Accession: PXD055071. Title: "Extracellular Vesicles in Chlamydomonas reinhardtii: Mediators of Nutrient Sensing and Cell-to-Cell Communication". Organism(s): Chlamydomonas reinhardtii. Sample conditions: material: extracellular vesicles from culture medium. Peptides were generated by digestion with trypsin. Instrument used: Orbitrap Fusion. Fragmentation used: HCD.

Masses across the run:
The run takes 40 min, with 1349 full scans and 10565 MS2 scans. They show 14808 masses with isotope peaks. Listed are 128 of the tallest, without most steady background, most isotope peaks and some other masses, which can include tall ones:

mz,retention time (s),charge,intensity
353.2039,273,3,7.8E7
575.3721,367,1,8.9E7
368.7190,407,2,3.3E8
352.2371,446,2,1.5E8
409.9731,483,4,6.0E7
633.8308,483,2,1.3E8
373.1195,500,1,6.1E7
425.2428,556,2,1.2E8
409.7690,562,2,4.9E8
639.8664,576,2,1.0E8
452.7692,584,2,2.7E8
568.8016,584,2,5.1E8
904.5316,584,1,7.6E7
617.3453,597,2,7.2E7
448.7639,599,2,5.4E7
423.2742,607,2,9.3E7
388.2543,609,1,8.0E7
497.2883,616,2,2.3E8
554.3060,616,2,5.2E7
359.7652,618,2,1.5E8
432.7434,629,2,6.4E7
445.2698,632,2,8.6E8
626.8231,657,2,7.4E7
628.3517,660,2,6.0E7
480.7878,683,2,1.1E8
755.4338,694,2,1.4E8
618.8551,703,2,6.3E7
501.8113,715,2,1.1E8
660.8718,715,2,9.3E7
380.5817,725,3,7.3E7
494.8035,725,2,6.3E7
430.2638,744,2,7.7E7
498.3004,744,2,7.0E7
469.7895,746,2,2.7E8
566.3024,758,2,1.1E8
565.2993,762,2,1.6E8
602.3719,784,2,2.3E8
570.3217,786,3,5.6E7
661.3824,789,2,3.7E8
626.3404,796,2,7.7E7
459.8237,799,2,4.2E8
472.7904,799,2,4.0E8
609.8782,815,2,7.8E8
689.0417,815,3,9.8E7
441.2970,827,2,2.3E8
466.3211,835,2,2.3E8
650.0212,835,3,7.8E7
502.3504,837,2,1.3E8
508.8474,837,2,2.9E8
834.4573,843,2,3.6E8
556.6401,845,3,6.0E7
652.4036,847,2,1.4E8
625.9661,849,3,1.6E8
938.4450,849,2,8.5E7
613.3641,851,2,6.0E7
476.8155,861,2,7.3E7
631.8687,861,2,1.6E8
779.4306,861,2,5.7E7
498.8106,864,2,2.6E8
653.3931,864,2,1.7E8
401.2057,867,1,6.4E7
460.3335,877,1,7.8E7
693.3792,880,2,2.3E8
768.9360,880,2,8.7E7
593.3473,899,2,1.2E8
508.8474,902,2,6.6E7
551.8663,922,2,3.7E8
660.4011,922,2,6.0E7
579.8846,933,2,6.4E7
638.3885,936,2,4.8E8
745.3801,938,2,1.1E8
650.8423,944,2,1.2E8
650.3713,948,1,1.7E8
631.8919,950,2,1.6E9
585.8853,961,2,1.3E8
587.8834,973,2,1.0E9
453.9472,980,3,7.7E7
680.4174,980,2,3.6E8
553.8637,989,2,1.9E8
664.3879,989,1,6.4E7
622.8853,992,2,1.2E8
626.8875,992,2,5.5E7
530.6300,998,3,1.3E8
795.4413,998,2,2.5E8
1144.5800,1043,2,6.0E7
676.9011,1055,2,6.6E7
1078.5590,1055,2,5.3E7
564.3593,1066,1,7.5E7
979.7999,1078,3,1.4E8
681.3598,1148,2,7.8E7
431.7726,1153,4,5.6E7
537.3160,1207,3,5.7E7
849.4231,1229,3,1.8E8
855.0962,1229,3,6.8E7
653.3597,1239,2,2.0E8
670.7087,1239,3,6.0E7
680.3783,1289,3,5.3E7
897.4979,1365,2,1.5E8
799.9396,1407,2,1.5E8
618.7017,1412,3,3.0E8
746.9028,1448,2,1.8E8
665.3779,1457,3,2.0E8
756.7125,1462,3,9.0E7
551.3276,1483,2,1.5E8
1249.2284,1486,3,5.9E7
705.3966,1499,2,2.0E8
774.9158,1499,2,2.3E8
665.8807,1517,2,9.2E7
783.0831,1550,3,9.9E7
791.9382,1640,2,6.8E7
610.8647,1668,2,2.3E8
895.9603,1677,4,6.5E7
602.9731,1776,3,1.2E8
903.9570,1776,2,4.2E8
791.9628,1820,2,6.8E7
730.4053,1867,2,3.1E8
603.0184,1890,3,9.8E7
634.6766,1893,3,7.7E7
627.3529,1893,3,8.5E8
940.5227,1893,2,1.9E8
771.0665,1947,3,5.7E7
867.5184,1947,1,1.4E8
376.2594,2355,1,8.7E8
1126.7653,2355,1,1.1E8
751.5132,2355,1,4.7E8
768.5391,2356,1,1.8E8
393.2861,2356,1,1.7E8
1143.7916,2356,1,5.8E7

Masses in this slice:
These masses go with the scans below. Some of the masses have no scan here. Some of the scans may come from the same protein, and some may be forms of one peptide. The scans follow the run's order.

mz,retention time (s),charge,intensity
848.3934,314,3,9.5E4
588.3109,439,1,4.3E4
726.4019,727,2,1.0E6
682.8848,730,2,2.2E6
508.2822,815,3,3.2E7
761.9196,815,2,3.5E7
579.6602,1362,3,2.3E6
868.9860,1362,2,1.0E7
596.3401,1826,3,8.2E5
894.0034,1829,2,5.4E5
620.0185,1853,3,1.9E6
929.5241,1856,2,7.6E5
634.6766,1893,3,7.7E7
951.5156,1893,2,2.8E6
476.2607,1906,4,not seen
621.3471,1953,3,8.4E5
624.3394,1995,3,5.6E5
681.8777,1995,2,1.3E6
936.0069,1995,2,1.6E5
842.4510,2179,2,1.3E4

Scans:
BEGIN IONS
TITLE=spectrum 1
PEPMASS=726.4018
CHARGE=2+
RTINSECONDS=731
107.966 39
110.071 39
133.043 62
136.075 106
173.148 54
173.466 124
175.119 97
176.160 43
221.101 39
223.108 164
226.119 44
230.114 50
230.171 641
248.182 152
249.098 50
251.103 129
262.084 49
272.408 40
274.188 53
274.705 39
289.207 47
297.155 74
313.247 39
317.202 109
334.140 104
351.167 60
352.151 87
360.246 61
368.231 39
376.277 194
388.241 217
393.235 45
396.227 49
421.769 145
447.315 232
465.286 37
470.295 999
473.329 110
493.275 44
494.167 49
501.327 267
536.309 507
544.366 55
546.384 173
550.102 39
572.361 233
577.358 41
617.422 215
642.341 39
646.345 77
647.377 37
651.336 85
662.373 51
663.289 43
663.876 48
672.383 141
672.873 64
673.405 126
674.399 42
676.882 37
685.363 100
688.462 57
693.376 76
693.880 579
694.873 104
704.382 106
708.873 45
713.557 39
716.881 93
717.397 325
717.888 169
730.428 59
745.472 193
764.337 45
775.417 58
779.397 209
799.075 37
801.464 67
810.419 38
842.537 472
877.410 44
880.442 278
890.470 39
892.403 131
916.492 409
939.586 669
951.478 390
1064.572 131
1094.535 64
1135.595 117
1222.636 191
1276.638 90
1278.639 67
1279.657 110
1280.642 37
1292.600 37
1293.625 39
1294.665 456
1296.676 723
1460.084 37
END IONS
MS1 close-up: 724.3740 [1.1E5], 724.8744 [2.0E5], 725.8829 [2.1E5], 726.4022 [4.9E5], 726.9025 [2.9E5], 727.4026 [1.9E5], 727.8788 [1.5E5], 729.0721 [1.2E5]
Putative peptide: (+229.16)-SALATGADC(+57.02)K(+229.16) (near certain, 99%)
Protein: Uncharacterized protein (CHLRE_09g392867v5, A0A2K3DCH9)
Assigned peaks: y1 376.277, y2 536.309, y3 651.336, y5 779.397, y6 880.442, y7 951.478, y8 1064.572, y9 1135.595, b1 317.202, b2 388.241, b3 501.327, b4 572.361, b5 673.405, b6 730.428, b7 801.464, b8 916.492, a1 289.207, a2 360.246, a3 473.329, a4 544.366, prec-H2O^2+ 717.397, prec-NH3^2+ 717.888, int ATG 230.114, immonium C(cam) 133.043, whole tag 230.171

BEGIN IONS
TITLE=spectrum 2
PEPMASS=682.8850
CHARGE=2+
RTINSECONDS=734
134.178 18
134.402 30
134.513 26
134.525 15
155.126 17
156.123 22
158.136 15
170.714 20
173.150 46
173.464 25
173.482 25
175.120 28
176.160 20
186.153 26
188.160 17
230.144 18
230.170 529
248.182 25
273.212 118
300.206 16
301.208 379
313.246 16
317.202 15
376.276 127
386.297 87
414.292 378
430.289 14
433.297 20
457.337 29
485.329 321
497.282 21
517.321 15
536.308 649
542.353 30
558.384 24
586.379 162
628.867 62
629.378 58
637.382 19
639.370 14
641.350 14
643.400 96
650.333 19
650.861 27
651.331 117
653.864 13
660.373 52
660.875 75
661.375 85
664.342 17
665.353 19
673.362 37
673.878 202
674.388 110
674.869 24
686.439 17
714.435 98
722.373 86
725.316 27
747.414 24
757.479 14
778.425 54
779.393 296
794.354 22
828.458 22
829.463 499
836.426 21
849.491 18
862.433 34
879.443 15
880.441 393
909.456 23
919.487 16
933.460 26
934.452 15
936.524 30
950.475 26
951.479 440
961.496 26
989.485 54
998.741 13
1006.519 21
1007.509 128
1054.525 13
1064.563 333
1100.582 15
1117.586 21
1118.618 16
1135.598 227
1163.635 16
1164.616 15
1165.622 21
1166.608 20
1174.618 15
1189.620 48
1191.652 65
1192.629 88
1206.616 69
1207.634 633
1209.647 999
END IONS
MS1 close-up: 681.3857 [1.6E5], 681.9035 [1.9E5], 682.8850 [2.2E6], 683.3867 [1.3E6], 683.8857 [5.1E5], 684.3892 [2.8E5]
Relative to scan 1, the neutral mass is about 87.03 Da lighter. Recurring here: that scan's y1, y2, y3, y5, y6, y7 and y8. Moved by the same mass: scan 1's b2 to 301.208 (b1 here), b3 to 414.292 (b2 here), b4 to 485.329 (b3 here), b5 to 586.379 (b4 here), b6 to 643.400 (b5 here).
Putative peptide: (+229.16)-ALATGADC(+57.02)K(+229.16) (near certain, 99%)
Protein: Uncharacterized protein (CHLRE_09g392867v5, A0A2K3DCH9)
Assigned peaks: y1 376.276, y2 536.308, y3 651.331, y4 722.373, y5 779.393, y6 880.441, y7 951.479, y8 1064.563, b1 301.208, b2 414.292, b3 485.329, b4 586.379, b5 643.400, b6 714.435, b7 829.463, b8 989.485, y6-H2O 862.433, y7-H2O 933.460, y7-NH3 934.452, a1 273.212, a2 386.297, a3 457.337, a4 558.384, a6 686.439, a8 961.496, prec-H2O^2+ 673.878, whole tag 230.170

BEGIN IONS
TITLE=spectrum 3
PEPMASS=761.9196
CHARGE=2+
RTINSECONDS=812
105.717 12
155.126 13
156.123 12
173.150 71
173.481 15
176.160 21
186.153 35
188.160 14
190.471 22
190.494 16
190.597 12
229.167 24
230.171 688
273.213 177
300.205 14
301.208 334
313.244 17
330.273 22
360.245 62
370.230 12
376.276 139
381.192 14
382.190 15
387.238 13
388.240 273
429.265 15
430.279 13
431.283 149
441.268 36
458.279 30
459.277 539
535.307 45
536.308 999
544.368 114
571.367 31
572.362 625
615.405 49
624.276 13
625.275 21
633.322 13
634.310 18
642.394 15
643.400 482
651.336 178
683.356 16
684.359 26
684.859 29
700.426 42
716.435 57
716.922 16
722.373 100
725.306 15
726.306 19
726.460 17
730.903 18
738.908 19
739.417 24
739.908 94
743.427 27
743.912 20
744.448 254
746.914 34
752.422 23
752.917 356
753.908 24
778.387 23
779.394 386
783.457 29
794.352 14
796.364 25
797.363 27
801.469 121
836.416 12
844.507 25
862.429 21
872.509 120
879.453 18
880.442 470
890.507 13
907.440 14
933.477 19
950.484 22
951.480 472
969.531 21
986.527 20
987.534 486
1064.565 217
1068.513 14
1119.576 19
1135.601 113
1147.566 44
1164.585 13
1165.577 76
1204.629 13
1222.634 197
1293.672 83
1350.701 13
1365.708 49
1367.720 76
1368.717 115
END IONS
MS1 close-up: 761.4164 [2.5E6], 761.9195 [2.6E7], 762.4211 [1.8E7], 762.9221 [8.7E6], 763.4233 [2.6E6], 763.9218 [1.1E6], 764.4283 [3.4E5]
Compared with scan 1, this peptide measures about 71.04 Da heavier. The peaks in common include scan 1's y1, y2, y3, y5, y6, y7, y8 and y9. Moved by the same mass: scan 1's b1 to 388.240 (b2 here), b2 to 459.277 (b3 here), b3 to 572.362 (b4 here), b4 to 643.400 (b5 here), b5 to 744.448 (b6 here).
Putative peptide: (+229.16)-ASALATGADC(+57.02)K(+229.16) (near certain, 99%)
Protein: Uncharacterized protein (CHLRE_09g392867v5, A0A2K3DCH9)
Assigned peaks: y1 376.276, y2 536.308, y3 651.336, y4 722.373, y5 779.394, y6 880.442, y7 951.480, y8 1064.565, y9 1135.601, y10 1222.634, b1 301.208, b2 388.240, b3 459.277, b4 572.362, b5 643.400, b6 744.448, b7 801.469, b8 872.509, b9 987.534, b10 1147.566, y3-H2O 633.322, y3-NH3 634.310, y5-H2O^2+ 381.192, y6-H2O 862.429, y7-H2O 933.477, y10-H2O 1204.629, b2-H2O 370.230, b3-H2O 441.268, b7-H2O 783.457, b9-H2O 969.531, a1 273.213, a2 360.245, a3 431.283, a4 544.368, a5 615.405, a8 844.507, a10 1119.576, prec-H2O^2+ 752.917, whole tag 230.171

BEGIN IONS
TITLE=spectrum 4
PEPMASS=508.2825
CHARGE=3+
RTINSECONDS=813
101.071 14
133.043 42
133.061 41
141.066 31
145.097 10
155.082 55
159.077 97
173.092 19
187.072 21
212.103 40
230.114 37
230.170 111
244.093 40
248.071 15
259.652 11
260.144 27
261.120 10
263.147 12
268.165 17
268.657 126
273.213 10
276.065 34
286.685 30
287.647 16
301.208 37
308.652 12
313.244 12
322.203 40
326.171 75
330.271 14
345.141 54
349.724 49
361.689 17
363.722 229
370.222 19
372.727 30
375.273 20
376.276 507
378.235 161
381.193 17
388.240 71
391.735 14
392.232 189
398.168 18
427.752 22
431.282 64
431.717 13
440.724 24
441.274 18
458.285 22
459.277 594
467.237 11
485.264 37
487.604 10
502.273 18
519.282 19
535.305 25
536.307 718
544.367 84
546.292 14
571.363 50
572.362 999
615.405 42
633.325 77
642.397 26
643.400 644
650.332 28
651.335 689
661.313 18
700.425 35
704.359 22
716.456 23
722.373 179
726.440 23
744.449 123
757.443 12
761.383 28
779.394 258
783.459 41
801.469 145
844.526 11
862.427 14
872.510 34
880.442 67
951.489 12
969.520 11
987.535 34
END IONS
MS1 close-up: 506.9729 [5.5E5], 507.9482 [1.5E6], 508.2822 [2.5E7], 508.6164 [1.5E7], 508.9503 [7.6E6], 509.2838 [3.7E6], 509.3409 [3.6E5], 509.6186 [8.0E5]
The same neutral mass as scan 3, in a different charge state and at about the same time. The peaks in common include scan 3's b8, b9, y1, y2, y3, y4, y5 and y6.
Putative peptide: (+229.16)-ASALATGADC(+57.02)K(+229.16) (near certain, 99%)
Protein: Uncharacterized protein (CHLRE_09g392867v5, A0A2K3DCH9)
Assigned peaks: y1 376.276, y2 536.307, y2^2+ 268.657, y3 651.335, y3^2+ 326.171, y4 722.373, y4^2+ 361.689, y5 779.394, y6 880.442, y6^2+ 440.724, b1 301.208, b2 388.240, b3 459.277, b4 572.362, b5 643.400, b6 744.449, b7 801.469, b8 872.510, b9 987.535, y2-NH3 519.282, y2-NH3^2+ 260.144, y3-H2O 633.325, y4-H2O 704.359, y5-H2O 761.383, y5-H2O^2+ 381.193, y6-H2O 862.427, y6-H2O^2+ 431.717, y7-H2O^2+ 467.237, b6-H2O 726.440, b7-H2O 783.459, b9-H2O 969.520, a1 273.213, a3 431.282, a4 544.367, a5 615.405, a6 716.456, int SA-H2O 141.066, int AT-CO 145.097, int AT-H2O 155.082, int SA 159.077, int AT 173.092, int AD 187.072, int ATG-H2O 212.103, int ATG 230.114, int GAD 244.093, int DC(+57.02)-CO 248.071, int DC(+57.02) 276.065, int TGAD 345.141, immonium C(cam) 133.043, whole tag 230.170

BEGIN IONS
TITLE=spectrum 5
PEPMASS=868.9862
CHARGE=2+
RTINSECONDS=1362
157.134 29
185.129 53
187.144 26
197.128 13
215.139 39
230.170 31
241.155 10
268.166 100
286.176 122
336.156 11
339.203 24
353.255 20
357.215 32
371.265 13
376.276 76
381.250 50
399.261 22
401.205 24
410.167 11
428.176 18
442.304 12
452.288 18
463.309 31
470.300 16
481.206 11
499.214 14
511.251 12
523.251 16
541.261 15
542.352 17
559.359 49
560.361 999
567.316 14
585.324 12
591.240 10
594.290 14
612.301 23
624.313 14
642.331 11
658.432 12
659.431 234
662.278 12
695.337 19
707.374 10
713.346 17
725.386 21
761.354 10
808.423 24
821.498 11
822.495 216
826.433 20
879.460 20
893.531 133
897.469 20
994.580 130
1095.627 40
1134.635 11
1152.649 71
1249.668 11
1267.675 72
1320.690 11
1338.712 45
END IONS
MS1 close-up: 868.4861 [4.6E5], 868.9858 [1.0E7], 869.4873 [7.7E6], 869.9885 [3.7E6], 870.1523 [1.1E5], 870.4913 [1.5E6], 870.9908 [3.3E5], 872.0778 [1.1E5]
Putative peptide: ALTLADGTTAYVPSK(+229.16) (near certain, 99%)
Protein: Uncharacterized protein (CHLRE_09g392867v5, A0A2K3DCH9)
Assigned peaks: y1 376.276, y2 463.309, y3 560.361, y4 659.431, y5 822.495, y6 893.531, y7 994.580, y8 1095.627, y9 1152.649, y10 1267.675, y11 1338.712, b2 185.129, b3 286.176, b4 399.261, b5 470.300, b6 585.324, y3-H2O 542.352, y9-H2O 1134.635, y10-H2O 1249.668, y11-H2O 1320.690, b3-H2O 268.166, b4-H2O 381.250, b5-H2O 452.288, b6-H2O 567.316, b8-H2O 725.386, b9-H2O 826.433, b10-H2O 897.469, a2 157.134, a4 371.265, a5 442.304, int LT-CO 187.144, int VP 197.128, int LT 215.139, int TAY 336.156, int TLAD 401.205, whole tag 230.170

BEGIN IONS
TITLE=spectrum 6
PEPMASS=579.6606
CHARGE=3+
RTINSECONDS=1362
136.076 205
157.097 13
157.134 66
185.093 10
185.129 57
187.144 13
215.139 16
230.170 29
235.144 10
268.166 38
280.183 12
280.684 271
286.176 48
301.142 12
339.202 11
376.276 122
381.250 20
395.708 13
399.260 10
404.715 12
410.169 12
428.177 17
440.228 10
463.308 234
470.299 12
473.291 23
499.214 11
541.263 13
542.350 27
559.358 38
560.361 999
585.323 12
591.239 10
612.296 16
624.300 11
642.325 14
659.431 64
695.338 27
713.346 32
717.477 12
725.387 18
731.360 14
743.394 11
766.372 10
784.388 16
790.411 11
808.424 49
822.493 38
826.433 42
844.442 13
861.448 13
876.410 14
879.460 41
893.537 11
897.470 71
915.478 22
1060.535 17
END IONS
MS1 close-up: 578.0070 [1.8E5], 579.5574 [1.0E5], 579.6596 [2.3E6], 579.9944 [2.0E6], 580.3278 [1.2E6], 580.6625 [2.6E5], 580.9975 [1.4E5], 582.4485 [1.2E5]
Same neutral mass as scan 5, at another charge and at about the same time. The peaks in common include that scan's b5, b6, y1, y2, y3, y4, y5 and y6.
Putative peptide: ALTLADGTTAYVPSK(+229.16) (near certain, 99%)
Protein: Uncharacterized protein (CHLRE_09g392867v5, A0A2K3DCH9)
Assigned peaks: y1 376.276, y2 463.308, y3 560.361, y3^2+ 280.684, y4 659.431, y5 822.493, y6 893.537, b2 185.129, b3 286.176, b4 399.260, b5 470.299, b6 585.323, b8 743.394, b9 844.442, b10 915.478, y3-H2O 542.350, b3-H2O 268.166, b4-H2O 381.250, b8-H2O 725.387, b9-H2O 826.433, b10-H2O 897.470, b11-H2O 1060.535, a2 157.134, int PS-CO 157.097, int PS 185.093, int LT-CO 187.144, int LT 215.139, immonium Y 136.076, whole tag 230.170

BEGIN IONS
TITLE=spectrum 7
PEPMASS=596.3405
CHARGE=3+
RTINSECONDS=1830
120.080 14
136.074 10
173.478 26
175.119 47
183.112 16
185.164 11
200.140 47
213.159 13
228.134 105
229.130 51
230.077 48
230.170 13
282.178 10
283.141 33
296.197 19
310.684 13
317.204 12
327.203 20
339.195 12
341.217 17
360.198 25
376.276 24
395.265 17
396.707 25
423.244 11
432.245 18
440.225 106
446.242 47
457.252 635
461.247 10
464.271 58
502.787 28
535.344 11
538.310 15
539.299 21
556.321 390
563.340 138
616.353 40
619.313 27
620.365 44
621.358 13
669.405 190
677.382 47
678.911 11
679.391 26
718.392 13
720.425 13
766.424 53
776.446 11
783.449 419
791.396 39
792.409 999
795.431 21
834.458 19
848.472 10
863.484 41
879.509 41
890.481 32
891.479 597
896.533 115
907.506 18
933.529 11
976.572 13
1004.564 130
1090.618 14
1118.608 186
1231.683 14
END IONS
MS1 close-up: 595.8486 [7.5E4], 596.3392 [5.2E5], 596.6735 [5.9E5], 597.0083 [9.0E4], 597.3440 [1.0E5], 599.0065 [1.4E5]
Putative peptide: (+229.16)-SFVGGDVLNIVPGQR (near certain, 99%)
Protein: Uncharacterized protein (CHLRE_09g392867v5, A0A2K3DCH9)
Assigned peaks: y1 175.119, y3 360.198, y4 457.252, y4^2+ 229.130, y5 556.321, y6 669.405, y7 783.449, y8 896.533, b1 317.204, b2 464.271, b3 563.340, b4 620.365, b5 677.382, b6 792.409, b7 891.479, b8 1004.564, b9 1118.608, b10 1231.683, y4-NH3 440.225, y5-NH3 539.299, y7-NH3 766.424, y8-NH3 879.509, a3 535.344, a7 863.484, a8 976.572, a9 1090.618, int VL-CO 185.164, int LN-CO 200.140, int VL 213.159, int LN 228.134, int GGD 230.077, int PGQ 283.141, int VLN 327.203, int LNI 341.217, immonium F 120.080, whole tag 230.170

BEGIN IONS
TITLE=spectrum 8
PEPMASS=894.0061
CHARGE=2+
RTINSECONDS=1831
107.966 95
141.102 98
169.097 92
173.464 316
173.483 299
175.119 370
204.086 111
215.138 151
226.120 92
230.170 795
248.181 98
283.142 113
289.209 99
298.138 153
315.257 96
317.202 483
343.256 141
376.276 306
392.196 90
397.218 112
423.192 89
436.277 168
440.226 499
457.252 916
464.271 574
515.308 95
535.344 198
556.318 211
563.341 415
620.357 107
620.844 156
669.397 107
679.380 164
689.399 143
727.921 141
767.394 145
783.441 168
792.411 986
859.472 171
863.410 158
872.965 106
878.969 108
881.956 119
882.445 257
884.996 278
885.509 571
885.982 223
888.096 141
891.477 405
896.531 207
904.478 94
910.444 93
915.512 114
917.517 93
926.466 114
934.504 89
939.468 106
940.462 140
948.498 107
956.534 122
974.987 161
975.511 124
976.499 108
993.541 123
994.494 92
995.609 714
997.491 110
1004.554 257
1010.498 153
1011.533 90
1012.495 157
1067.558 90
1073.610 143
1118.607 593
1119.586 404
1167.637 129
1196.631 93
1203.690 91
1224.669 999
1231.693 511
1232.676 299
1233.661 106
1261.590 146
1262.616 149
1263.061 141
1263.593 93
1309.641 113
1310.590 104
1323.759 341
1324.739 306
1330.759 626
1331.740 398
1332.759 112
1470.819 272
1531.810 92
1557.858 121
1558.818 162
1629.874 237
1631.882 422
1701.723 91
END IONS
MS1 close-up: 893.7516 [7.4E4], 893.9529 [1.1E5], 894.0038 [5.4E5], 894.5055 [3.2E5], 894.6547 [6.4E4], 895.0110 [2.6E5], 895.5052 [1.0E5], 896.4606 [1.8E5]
The same neutral mass as scan 7, at another charge and at about the same time. Recurring here: that scan's b9, b10, y1, y4, y5, y6, y7 and y8.
Putative peptide: (+229.16)-SFVGGDVLNIVPGQR (near certain, 99%)
Protein: Uncharacterized protein (CHLRE_09g392867v5, A0A2K3DCH9)
Assigned peaks: y1 175.119, y4 457.252, y5 556.318, y6 669.397, y7 783.441, y8 896.531, y9 995.609, y11 1167.637, y12 1224.669, y13 1323.759, y14 1470.819, b1 317.202, b2 464.271, b3 563.341, b4 620.357, b6 792.411, b7 891.477, b8 1004.554, b9 1118.607, b10 1231.693, b11 1330.759, y4-NH3 440.226, a1 289.209, a2 436.277, a3 535.344, a10 1203.690, prec-H2O^2+ 884.996, int PGQ 283.142, whole tag 230.170

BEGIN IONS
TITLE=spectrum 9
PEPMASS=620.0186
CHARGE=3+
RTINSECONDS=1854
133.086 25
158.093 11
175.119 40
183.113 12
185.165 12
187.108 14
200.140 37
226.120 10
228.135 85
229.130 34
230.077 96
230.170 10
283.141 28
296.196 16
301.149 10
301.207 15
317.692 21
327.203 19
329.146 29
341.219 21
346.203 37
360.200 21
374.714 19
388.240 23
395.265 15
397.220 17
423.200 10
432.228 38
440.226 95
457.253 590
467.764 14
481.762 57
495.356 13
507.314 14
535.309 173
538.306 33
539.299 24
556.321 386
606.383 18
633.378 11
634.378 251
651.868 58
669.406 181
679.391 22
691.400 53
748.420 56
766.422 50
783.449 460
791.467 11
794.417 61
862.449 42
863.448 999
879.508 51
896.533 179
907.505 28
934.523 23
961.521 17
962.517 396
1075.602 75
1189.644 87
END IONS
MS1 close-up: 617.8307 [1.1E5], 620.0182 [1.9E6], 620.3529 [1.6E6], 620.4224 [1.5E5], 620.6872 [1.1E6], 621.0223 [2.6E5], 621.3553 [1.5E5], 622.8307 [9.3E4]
Relative to scan 7, this peptide measures about 71.03 Da heavier. Shared peaks include that scan's y1, y3, y4, y4^2+, y5, y6, y7 and y8. Moved by the same mass: scan 7's b1 to 388.240 (b2 here), b2 to 535.309 (b3 here), b3 to 634.378 (b4 here), b4 to 691.400 (b5 here), b5 to 748.420 (b6 here).
Putative peptide: (+229.16)-ASFVGGDVLNIVPGQR (near certain, 99%)
Protein: Uncharacterized protein (CHLRE_09g392867v5, A0A2K3DCH9)
Assigned peaks: y1 175.119, y3 360.200, y4 457.253, y4^2+ 229.130, y5 556.321, y6 669.406, y7 783.449, y8 896.533, b1 301.207, b2 388.240, b3 535.309, b4 634.378, b5 691.400, b6 748.420, b7 863.448, b8 962.517, b9 1075.602, b10 1189.644, y1-NH3 158.093, y4-NH3 440.226, y5-NH3 539.299, y7-NH3 766.422, y8-NH3 879.508, a3 507.314, a4 606.383, a8 934.523, int LN-CO 200.140, int LN 228.135, int GGD 230.077, int PGQ 283.141, int VLN 327.203, int VGGD 329.146, int LNI 341.219, whole tag 230.170

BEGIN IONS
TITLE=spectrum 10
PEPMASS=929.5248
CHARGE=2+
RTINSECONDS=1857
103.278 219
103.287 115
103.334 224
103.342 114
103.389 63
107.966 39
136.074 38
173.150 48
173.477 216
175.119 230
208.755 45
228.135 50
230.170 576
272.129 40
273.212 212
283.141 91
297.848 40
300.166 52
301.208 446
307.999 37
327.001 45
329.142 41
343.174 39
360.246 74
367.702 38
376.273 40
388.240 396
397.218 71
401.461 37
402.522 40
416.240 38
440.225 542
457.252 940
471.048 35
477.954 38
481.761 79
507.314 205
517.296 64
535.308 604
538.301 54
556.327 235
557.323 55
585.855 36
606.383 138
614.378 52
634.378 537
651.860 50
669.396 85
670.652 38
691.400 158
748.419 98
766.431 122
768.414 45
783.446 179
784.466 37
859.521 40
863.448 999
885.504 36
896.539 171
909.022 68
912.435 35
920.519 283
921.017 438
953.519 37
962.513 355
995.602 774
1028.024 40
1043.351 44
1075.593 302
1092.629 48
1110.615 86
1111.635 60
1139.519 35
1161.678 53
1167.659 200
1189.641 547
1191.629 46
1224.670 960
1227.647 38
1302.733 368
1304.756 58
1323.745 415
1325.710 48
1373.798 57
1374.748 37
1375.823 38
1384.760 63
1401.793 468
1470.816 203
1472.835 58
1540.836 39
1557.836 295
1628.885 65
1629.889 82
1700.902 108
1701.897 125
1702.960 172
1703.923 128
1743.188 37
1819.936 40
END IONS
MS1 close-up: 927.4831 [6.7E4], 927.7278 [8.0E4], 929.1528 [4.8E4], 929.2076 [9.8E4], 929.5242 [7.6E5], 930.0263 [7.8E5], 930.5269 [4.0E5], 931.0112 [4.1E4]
The same neutral mass as scan 9, at another charge and at about the same time. Recurring here: scan 9's b9, b10, y1, y4, y5, y6, y7 and y8.
Putative peptide: (+229.16)-ASFVGGDVLNIVPGQR (near certain, 99%)
Protein: Uncharacterized protein (CHLRE_09g392867v5, A0A2K3DCH9)
Assigned peaks: y1 175.119, y4 457.252, y5 556.327, y6 669.396, y7 783.446, y8 896.539, y9 995.602, y10 1110.615, y11 1167.659, y12 1224.670, y13 1323.745, y14 1470.816, y15 1557.836, b1 301.208, b2 388.240, b3 535.308, b4 634.378, b5 691.400, b6 748.419, b7 863.448, b8 962.513, b9 1075.593, b10 1189.641, b11 1302.733, b12 1401.793, y3-NH3 343.174, y4-NH3 440.225, y7-NH3 766.431, y10-H2O 1092.629, b3-H2O 517.296, b12-NH3 1384.760, a1 273.212, a2 360.246, a3 507.314, a4 606.383, a12 1373.798, prec-H2O^2+ 920.519, prec-NH3^2+ 921.017, int LN 228.135, int PGQ 283.141, whole tag 230.170

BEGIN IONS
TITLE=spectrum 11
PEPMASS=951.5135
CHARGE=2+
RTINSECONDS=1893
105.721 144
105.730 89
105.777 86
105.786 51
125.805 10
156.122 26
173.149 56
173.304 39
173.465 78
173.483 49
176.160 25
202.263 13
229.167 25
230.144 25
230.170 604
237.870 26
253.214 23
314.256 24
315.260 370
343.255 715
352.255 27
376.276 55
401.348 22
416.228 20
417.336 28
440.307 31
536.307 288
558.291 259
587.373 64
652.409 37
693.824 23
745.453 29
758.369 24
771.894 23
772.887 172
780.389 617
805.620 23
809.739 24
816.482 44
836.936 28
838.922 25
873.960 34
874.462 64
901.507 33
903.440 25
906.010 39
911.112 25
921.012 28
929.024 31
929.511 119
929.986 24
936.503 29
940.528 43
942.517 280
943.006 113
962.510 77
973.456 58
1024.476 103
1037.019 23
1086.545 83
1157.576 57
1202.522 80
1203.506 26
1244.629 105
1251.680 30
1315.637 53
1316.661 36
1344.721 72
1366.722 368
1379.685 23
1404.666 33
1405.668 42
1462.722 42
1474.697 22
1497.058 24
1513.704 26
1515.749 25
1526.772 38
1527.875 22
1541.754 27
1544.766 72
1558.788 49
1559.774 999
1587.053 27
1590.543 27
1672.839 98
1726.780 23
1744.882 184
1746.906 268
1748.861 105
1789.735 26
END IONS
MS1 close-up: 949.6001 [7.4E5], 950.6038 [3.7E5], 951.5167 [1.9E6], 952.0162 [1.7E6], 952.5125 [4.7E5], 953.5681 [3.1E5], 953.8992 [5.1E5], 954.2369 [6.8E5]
Relative to scan 4, this peptide measures about 379.19 Da heavier. The peaks in common include scan 4's y1 and y2. Moved by the same mass: that scan's b9 to 1366.722 (b12 here).
Putative peptide: (+229.16)-LPFASALATGADC(+57.02)K(+229.16) with a sodium ion in place of a proton (+21.982 Da) (unlocalised) (very likely, 90%)
Protein: Uncharacterized protein (CHLRE_09g392867v5, A0A2K3DCH9)
Assigned peaks: y1 376.276, y2 536.307, y7 973.456, y8 1086.545, y9 1157.576, y11 1315.637, y12 1462.722, y13 1559.774, y13^2+ 780.389, b1 343.255, b2 440.307, b3 587.373, b5 745.453, b6 816.482, b12 1366.722, y13-H2O 1541.754, a1 315.260, prec-H2O^2+ 942.517, prec-NH3^2+ 943.006, whole tag 230.170

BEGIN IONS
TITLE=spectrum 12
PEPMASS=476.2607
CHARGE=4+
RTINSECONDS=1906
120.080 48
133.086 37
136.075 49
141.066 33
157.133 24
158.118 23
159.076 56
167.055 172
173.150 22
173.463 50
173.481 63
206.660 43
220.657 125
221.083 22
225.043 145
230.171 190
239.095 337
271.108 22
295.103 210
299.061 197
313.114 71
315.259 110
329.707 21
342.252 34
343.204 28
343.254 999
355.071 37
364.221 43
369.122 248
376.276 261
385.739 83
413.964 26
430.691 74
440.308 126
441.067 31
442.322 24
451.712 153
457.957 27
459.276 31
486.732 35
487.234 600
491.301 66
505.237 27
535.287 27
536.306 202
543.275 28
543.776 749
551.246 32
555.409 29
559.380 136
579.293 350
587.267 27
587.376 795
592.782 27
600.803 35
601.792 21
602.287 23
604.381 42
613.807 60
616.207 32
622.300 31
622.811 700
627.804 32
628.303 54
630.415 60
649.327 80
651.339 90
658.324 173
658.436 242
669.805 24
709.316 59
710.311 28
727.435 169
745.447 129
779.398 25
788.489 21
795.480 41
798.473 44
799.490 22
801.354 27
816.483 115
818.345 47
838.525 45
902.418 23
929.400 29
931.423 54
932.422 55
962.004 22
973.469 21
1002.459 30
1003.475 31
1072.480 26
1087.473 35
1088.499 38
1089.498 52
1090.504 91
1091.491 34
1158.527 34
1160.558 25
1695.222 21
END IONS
Same neutral mass and time as scan 11, whose b2, b3, b5, b6, y2 and y7 are here too. So this is probably the same peptide, though this scan can't settle it alone.
Putative peptide: unknown

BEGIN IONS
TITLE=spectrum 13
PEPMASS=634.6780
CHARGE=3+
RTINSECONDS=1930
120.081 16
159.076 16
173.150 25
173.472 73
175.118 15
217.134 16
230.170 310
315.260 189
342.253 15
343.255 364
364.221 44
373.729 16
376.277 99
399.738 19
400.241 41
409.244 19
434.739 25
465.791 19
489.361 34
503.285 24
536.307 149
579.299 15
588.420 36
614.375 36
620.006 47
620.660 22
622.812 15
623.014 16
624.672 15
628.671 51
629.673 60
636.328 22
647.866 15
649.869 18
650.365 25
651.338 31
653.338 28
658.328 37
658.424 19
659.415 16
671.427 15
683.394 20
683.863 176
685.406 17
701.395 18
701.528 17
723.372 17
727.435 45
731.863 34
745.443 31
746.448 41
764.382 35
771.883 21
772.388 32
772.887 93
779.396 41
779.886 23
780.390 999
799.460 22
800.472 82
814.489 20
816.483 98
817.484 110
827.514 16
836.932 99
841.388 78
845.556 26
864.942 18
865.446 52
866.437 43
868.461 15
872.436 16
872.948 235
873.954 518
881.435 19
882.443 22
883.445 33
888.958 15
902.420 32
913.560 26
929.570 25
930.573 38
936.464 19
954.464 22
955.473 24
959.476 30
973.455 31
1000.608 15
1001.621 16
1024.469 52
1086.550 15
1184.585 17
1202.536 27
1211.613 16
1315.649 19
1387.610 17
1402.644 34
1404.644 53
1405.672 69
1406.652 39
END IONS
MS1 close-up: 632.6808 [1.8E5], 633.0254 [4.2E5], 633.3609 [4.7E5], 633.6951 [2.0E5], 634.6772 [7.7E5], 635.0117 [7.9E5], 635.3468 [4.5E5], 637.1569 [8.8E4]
Same neutral mass and time as scan 11, whose b5, b6, y2, y7, y8, y11 and y13^2+ are here too. So this is probably the same peptide, though this scan can't settle it alone.
Putative peptide: unidentified

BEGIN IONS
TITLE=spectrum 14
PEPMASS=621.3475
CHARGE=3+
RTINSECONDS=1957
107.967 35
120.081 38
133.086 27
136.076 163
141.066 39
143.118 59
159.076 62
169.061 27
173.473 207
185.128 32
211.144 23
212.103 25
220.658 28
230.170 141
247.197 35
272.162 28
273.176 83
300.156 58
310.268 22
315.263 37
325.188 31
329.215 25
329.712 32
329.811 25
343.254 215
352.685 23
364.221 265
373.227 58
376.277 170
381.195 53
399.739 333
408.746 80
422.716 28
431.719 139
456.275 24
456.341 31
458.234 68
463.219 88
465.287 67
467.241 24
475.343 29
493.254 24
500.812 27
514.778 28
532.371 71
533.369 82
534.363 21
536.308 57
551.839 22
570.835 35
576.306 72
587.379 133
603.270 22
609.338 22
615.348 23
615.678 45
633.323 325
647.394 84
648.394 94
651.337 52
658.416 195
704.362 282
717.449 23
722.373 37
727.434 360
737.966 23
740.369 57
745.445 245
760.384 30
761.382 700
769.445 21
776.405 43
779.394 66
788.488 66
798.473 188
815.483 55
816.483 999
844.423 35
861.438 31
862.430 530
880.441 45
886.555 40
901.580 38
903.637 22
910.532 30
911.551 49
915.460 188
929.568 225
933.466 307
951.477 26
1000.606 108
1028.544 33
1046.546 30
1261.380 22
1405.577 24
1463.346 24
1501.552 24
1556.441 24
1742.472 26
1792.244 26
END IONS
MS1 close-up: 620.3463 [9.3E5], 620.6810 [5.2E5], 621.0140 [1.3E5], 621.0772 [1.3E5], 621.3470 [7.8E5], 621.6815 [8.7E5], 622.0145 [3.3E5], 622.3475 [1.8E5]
Putative peptide: not identified

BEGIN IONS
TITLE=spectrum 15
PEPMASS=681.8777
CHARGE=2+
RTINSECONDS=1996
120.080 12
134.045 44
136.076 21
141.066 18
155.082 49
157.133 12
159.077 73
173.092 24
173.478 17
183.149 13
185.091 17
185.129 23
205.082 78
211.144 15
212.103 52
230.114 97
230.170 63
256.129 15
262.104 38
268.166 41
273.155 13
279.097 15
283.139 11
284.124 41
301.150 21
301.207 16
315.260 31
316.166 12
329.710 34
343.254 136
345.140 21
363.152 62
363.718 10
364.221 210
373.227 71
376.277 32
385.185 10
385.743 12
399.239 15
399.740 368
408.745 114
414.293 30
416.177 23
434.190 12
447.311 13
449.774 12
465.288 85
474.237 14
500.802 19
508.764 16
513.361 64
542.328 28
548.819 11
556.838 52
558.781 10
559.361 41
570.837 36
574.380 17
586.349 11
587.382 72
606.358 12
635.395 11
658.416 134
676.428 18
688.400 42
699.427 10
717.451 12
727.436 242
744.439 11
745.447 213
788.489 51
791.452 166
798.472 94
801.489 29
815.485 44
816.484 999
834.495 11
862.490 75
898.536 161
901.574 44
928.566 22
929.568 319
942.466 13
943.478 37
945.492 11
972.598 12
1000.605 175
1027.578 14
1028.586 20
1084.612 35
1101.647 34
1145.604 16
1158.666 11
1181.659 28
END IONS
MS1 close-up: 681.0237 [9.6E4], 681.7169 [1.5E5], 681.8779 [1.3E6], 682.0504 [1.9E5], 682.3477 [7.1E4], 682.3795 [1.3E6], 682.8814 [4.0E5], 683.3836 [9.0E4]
Relative to scan 11, this peptide measures about 539.27 Da lighter. Shared peaks include scan 11's b1, b3, b5 and b6. Moved by the same mass: scan 11's y7 to 434.190 (y5 here).
Putative peptide: (+229.16)-LPFASALATGAD (near certain, 99%)
Protein: Uncharacterized protein (CHLRE_09g392867v5, A0A2K3DCH9)
Assigned peaks: y1 134.045, y2 205.082, y3 262.104, y4 363.152, y5 434.190, b1 343.254, b3 587.382, b4 658.416, b5 745.447, b6 816.484, b7 929.568, b8 1000.605, b9 1101.647, b10 1158.666, y4-H2O 345.140, y5-H2O 416.177, b5-H2O 727.436, b6-H2O 798.472, a1 315.260, a5 717.451, a6 788.489, a7 901.574, int AS-H2O 141.066, int AT-H2O 155.082, int AL-CO 157.133, int AS 159.077, int AT 173.092, int AL 185.129, int ASA-H2O 212.103, int ASA 230.114, int ATGA 301.150, int PFA 316.166, int PFASA 474.237, immonium F 120.080, whole tag 230.170

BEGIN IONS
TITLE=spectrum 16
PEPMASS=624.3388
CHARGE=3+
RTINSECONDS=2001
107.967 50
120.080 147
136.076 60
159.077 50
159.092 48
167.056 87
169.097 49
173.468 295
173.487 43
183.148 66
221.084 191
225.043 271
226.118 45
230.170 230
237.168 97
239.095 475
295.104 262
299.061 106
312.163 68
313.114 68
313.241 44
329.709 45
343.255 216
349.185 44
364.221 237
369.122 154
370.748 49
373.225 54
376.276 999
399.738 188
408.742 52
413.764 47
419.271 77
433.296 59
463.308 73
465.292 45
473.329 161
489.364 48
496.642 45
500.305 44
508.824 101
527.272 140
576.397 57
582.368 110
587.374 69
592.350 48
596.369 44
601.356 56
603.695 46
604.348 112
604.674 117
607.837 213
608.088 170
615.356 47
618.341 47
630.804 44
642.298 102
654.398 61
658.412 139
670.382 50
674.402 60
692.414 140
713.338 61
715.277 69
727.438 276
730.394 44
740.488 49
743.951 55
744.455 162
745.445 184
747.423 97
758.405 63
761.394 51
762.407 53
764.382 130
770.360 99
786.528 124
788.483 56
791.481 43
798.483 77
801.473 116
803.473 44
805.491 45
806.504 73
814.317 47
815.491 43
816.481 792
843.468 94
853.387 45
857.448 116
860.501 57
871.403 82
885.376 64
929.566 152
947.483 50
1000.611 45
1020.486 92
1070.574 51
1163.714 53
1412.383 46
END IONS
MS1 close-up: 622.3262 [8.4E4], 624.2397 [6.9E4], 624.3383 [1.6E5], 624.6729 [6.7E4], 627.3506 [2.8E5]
Relative to scan 11, the neutral mass is about 31.02 Da lighter. Shared peaks include that scan's b1, b3, b5, b6 and y1.
Putative peptide: (+229.16)-LPFASALATGADC(+47.98)K(+229.16) (very likely, 90%)
Protein: Uncharacterized protein (CHLRE_09g392867v5, A0A2K3DCH9)
Assigned peaks: y1 376.276, y2 527.272, y3 642.298, y4 713.338, y5 770.360, y6 871.403, b1 343.255, b3 587.374, b4 658.412, b5 745.445, b6 816.481, b7 929.566, b8 1000.611, y6-H2O 853.387, b5-H2O 727.438, a6 788.483, prec-H2O^3+ 618.341, immonium F 120.080, whole tag 230.170

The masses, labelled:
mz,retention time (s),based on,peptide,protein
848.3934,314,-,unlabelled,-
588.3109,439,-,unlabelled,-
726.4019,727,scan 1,(+229.16)-SALATGADC(+57.02)K(+229.16),Uncharacterized protein (A0A2K3DCH9)
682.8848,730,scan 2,(+229.16)-ALATGADC(+57.02)K(+229.16),Uncharacterized protein (A0A2K3DCH9)
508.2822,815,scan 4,(+229.16)-ASALATGADC(+57.02)K(+229.16),Uncharacterized protein (A0A2K3DCH9)
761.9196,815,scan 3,(+229.16)-ASALATGADC(+57.02)K(+229.16),Uncharacterized protein (A0A2K3DCH9)
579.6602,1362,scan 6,ALTLADGTTAYVPSK(+229.16),Uncharacterized protein (A0A2K3DCH9)
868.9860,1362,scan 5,ALTLADGTTAYVPSK(+229.16),Uncharacterized protein (A0A2K3DCH9)
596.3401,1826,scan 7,(+229.16)-SFVGGDVLNIVPGQR,Uncharacterized protein (A0A2K3DCH9)
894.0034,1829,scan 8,(+229.16)-SFVGGDVLNIVPGQR,Uncharacterized protein (A0A2K3DCH9)
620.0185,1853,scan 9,(+229.16)-ASFVGGDVLNIVPGQR,Uncharacterized protein (A0A2K3DCH9)
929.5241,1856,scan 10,(+229.16)-ASFVGGDVLNIVPGQR,Uncharacterized protein (A0A2K3DCH9)
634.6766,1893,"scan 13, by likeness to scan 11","(+229.16)-LPFASALATGADC(+57.02)K(+229.16) plus a sodium ion in place of a proton (+21.982 Da), site not determined",Uncharacterized protein (A0A2K3DCH9)
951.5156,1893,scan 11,"(+229.16)-LPFASALATGADC(+57.02)K(+229.16) plus a sodium ion in place of a proton (+21.982 Da), site not determined",Uncharacterized protein (A0A2K3DCH9)
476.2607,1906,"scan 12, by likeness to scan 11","(+229.16)-LPFASALATGADC(+57.02)K(+229.16) and a sodium ion in place of a proton (+21.982 Da), position not fixed by the fragments",Uncharacterized protein (A0A2K3DCH9)
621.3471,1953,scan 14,unlabelled,-
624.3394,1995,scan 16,(+229.16)-LPFASALATGADC(+47.98)K(+229.16),Uncharacterized protein (A0A2K3DCH9)
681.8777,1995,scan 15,(+229.16)-LPFASALATGAD,Uncharacterized protein (A0A2K3DCH9)
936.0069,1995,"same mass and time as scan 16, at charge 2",(+229.16)-LPFASALATGADC(+47.98)K(+229.16),Uncharacterized protein (A0A2K3DCH9)
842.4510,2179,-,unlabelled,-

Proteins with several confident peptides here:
- Scans 1, 2, 3, 4, 5, 6, 7, 8, 9, 10, 11, 15 and 16: 8 peptides of Uncharacterized protein (CHLRE_09g392867v5, A0A2K3DCH9). These scans cover residues 3782-3795 and 3829-3859 of its 4389 residues.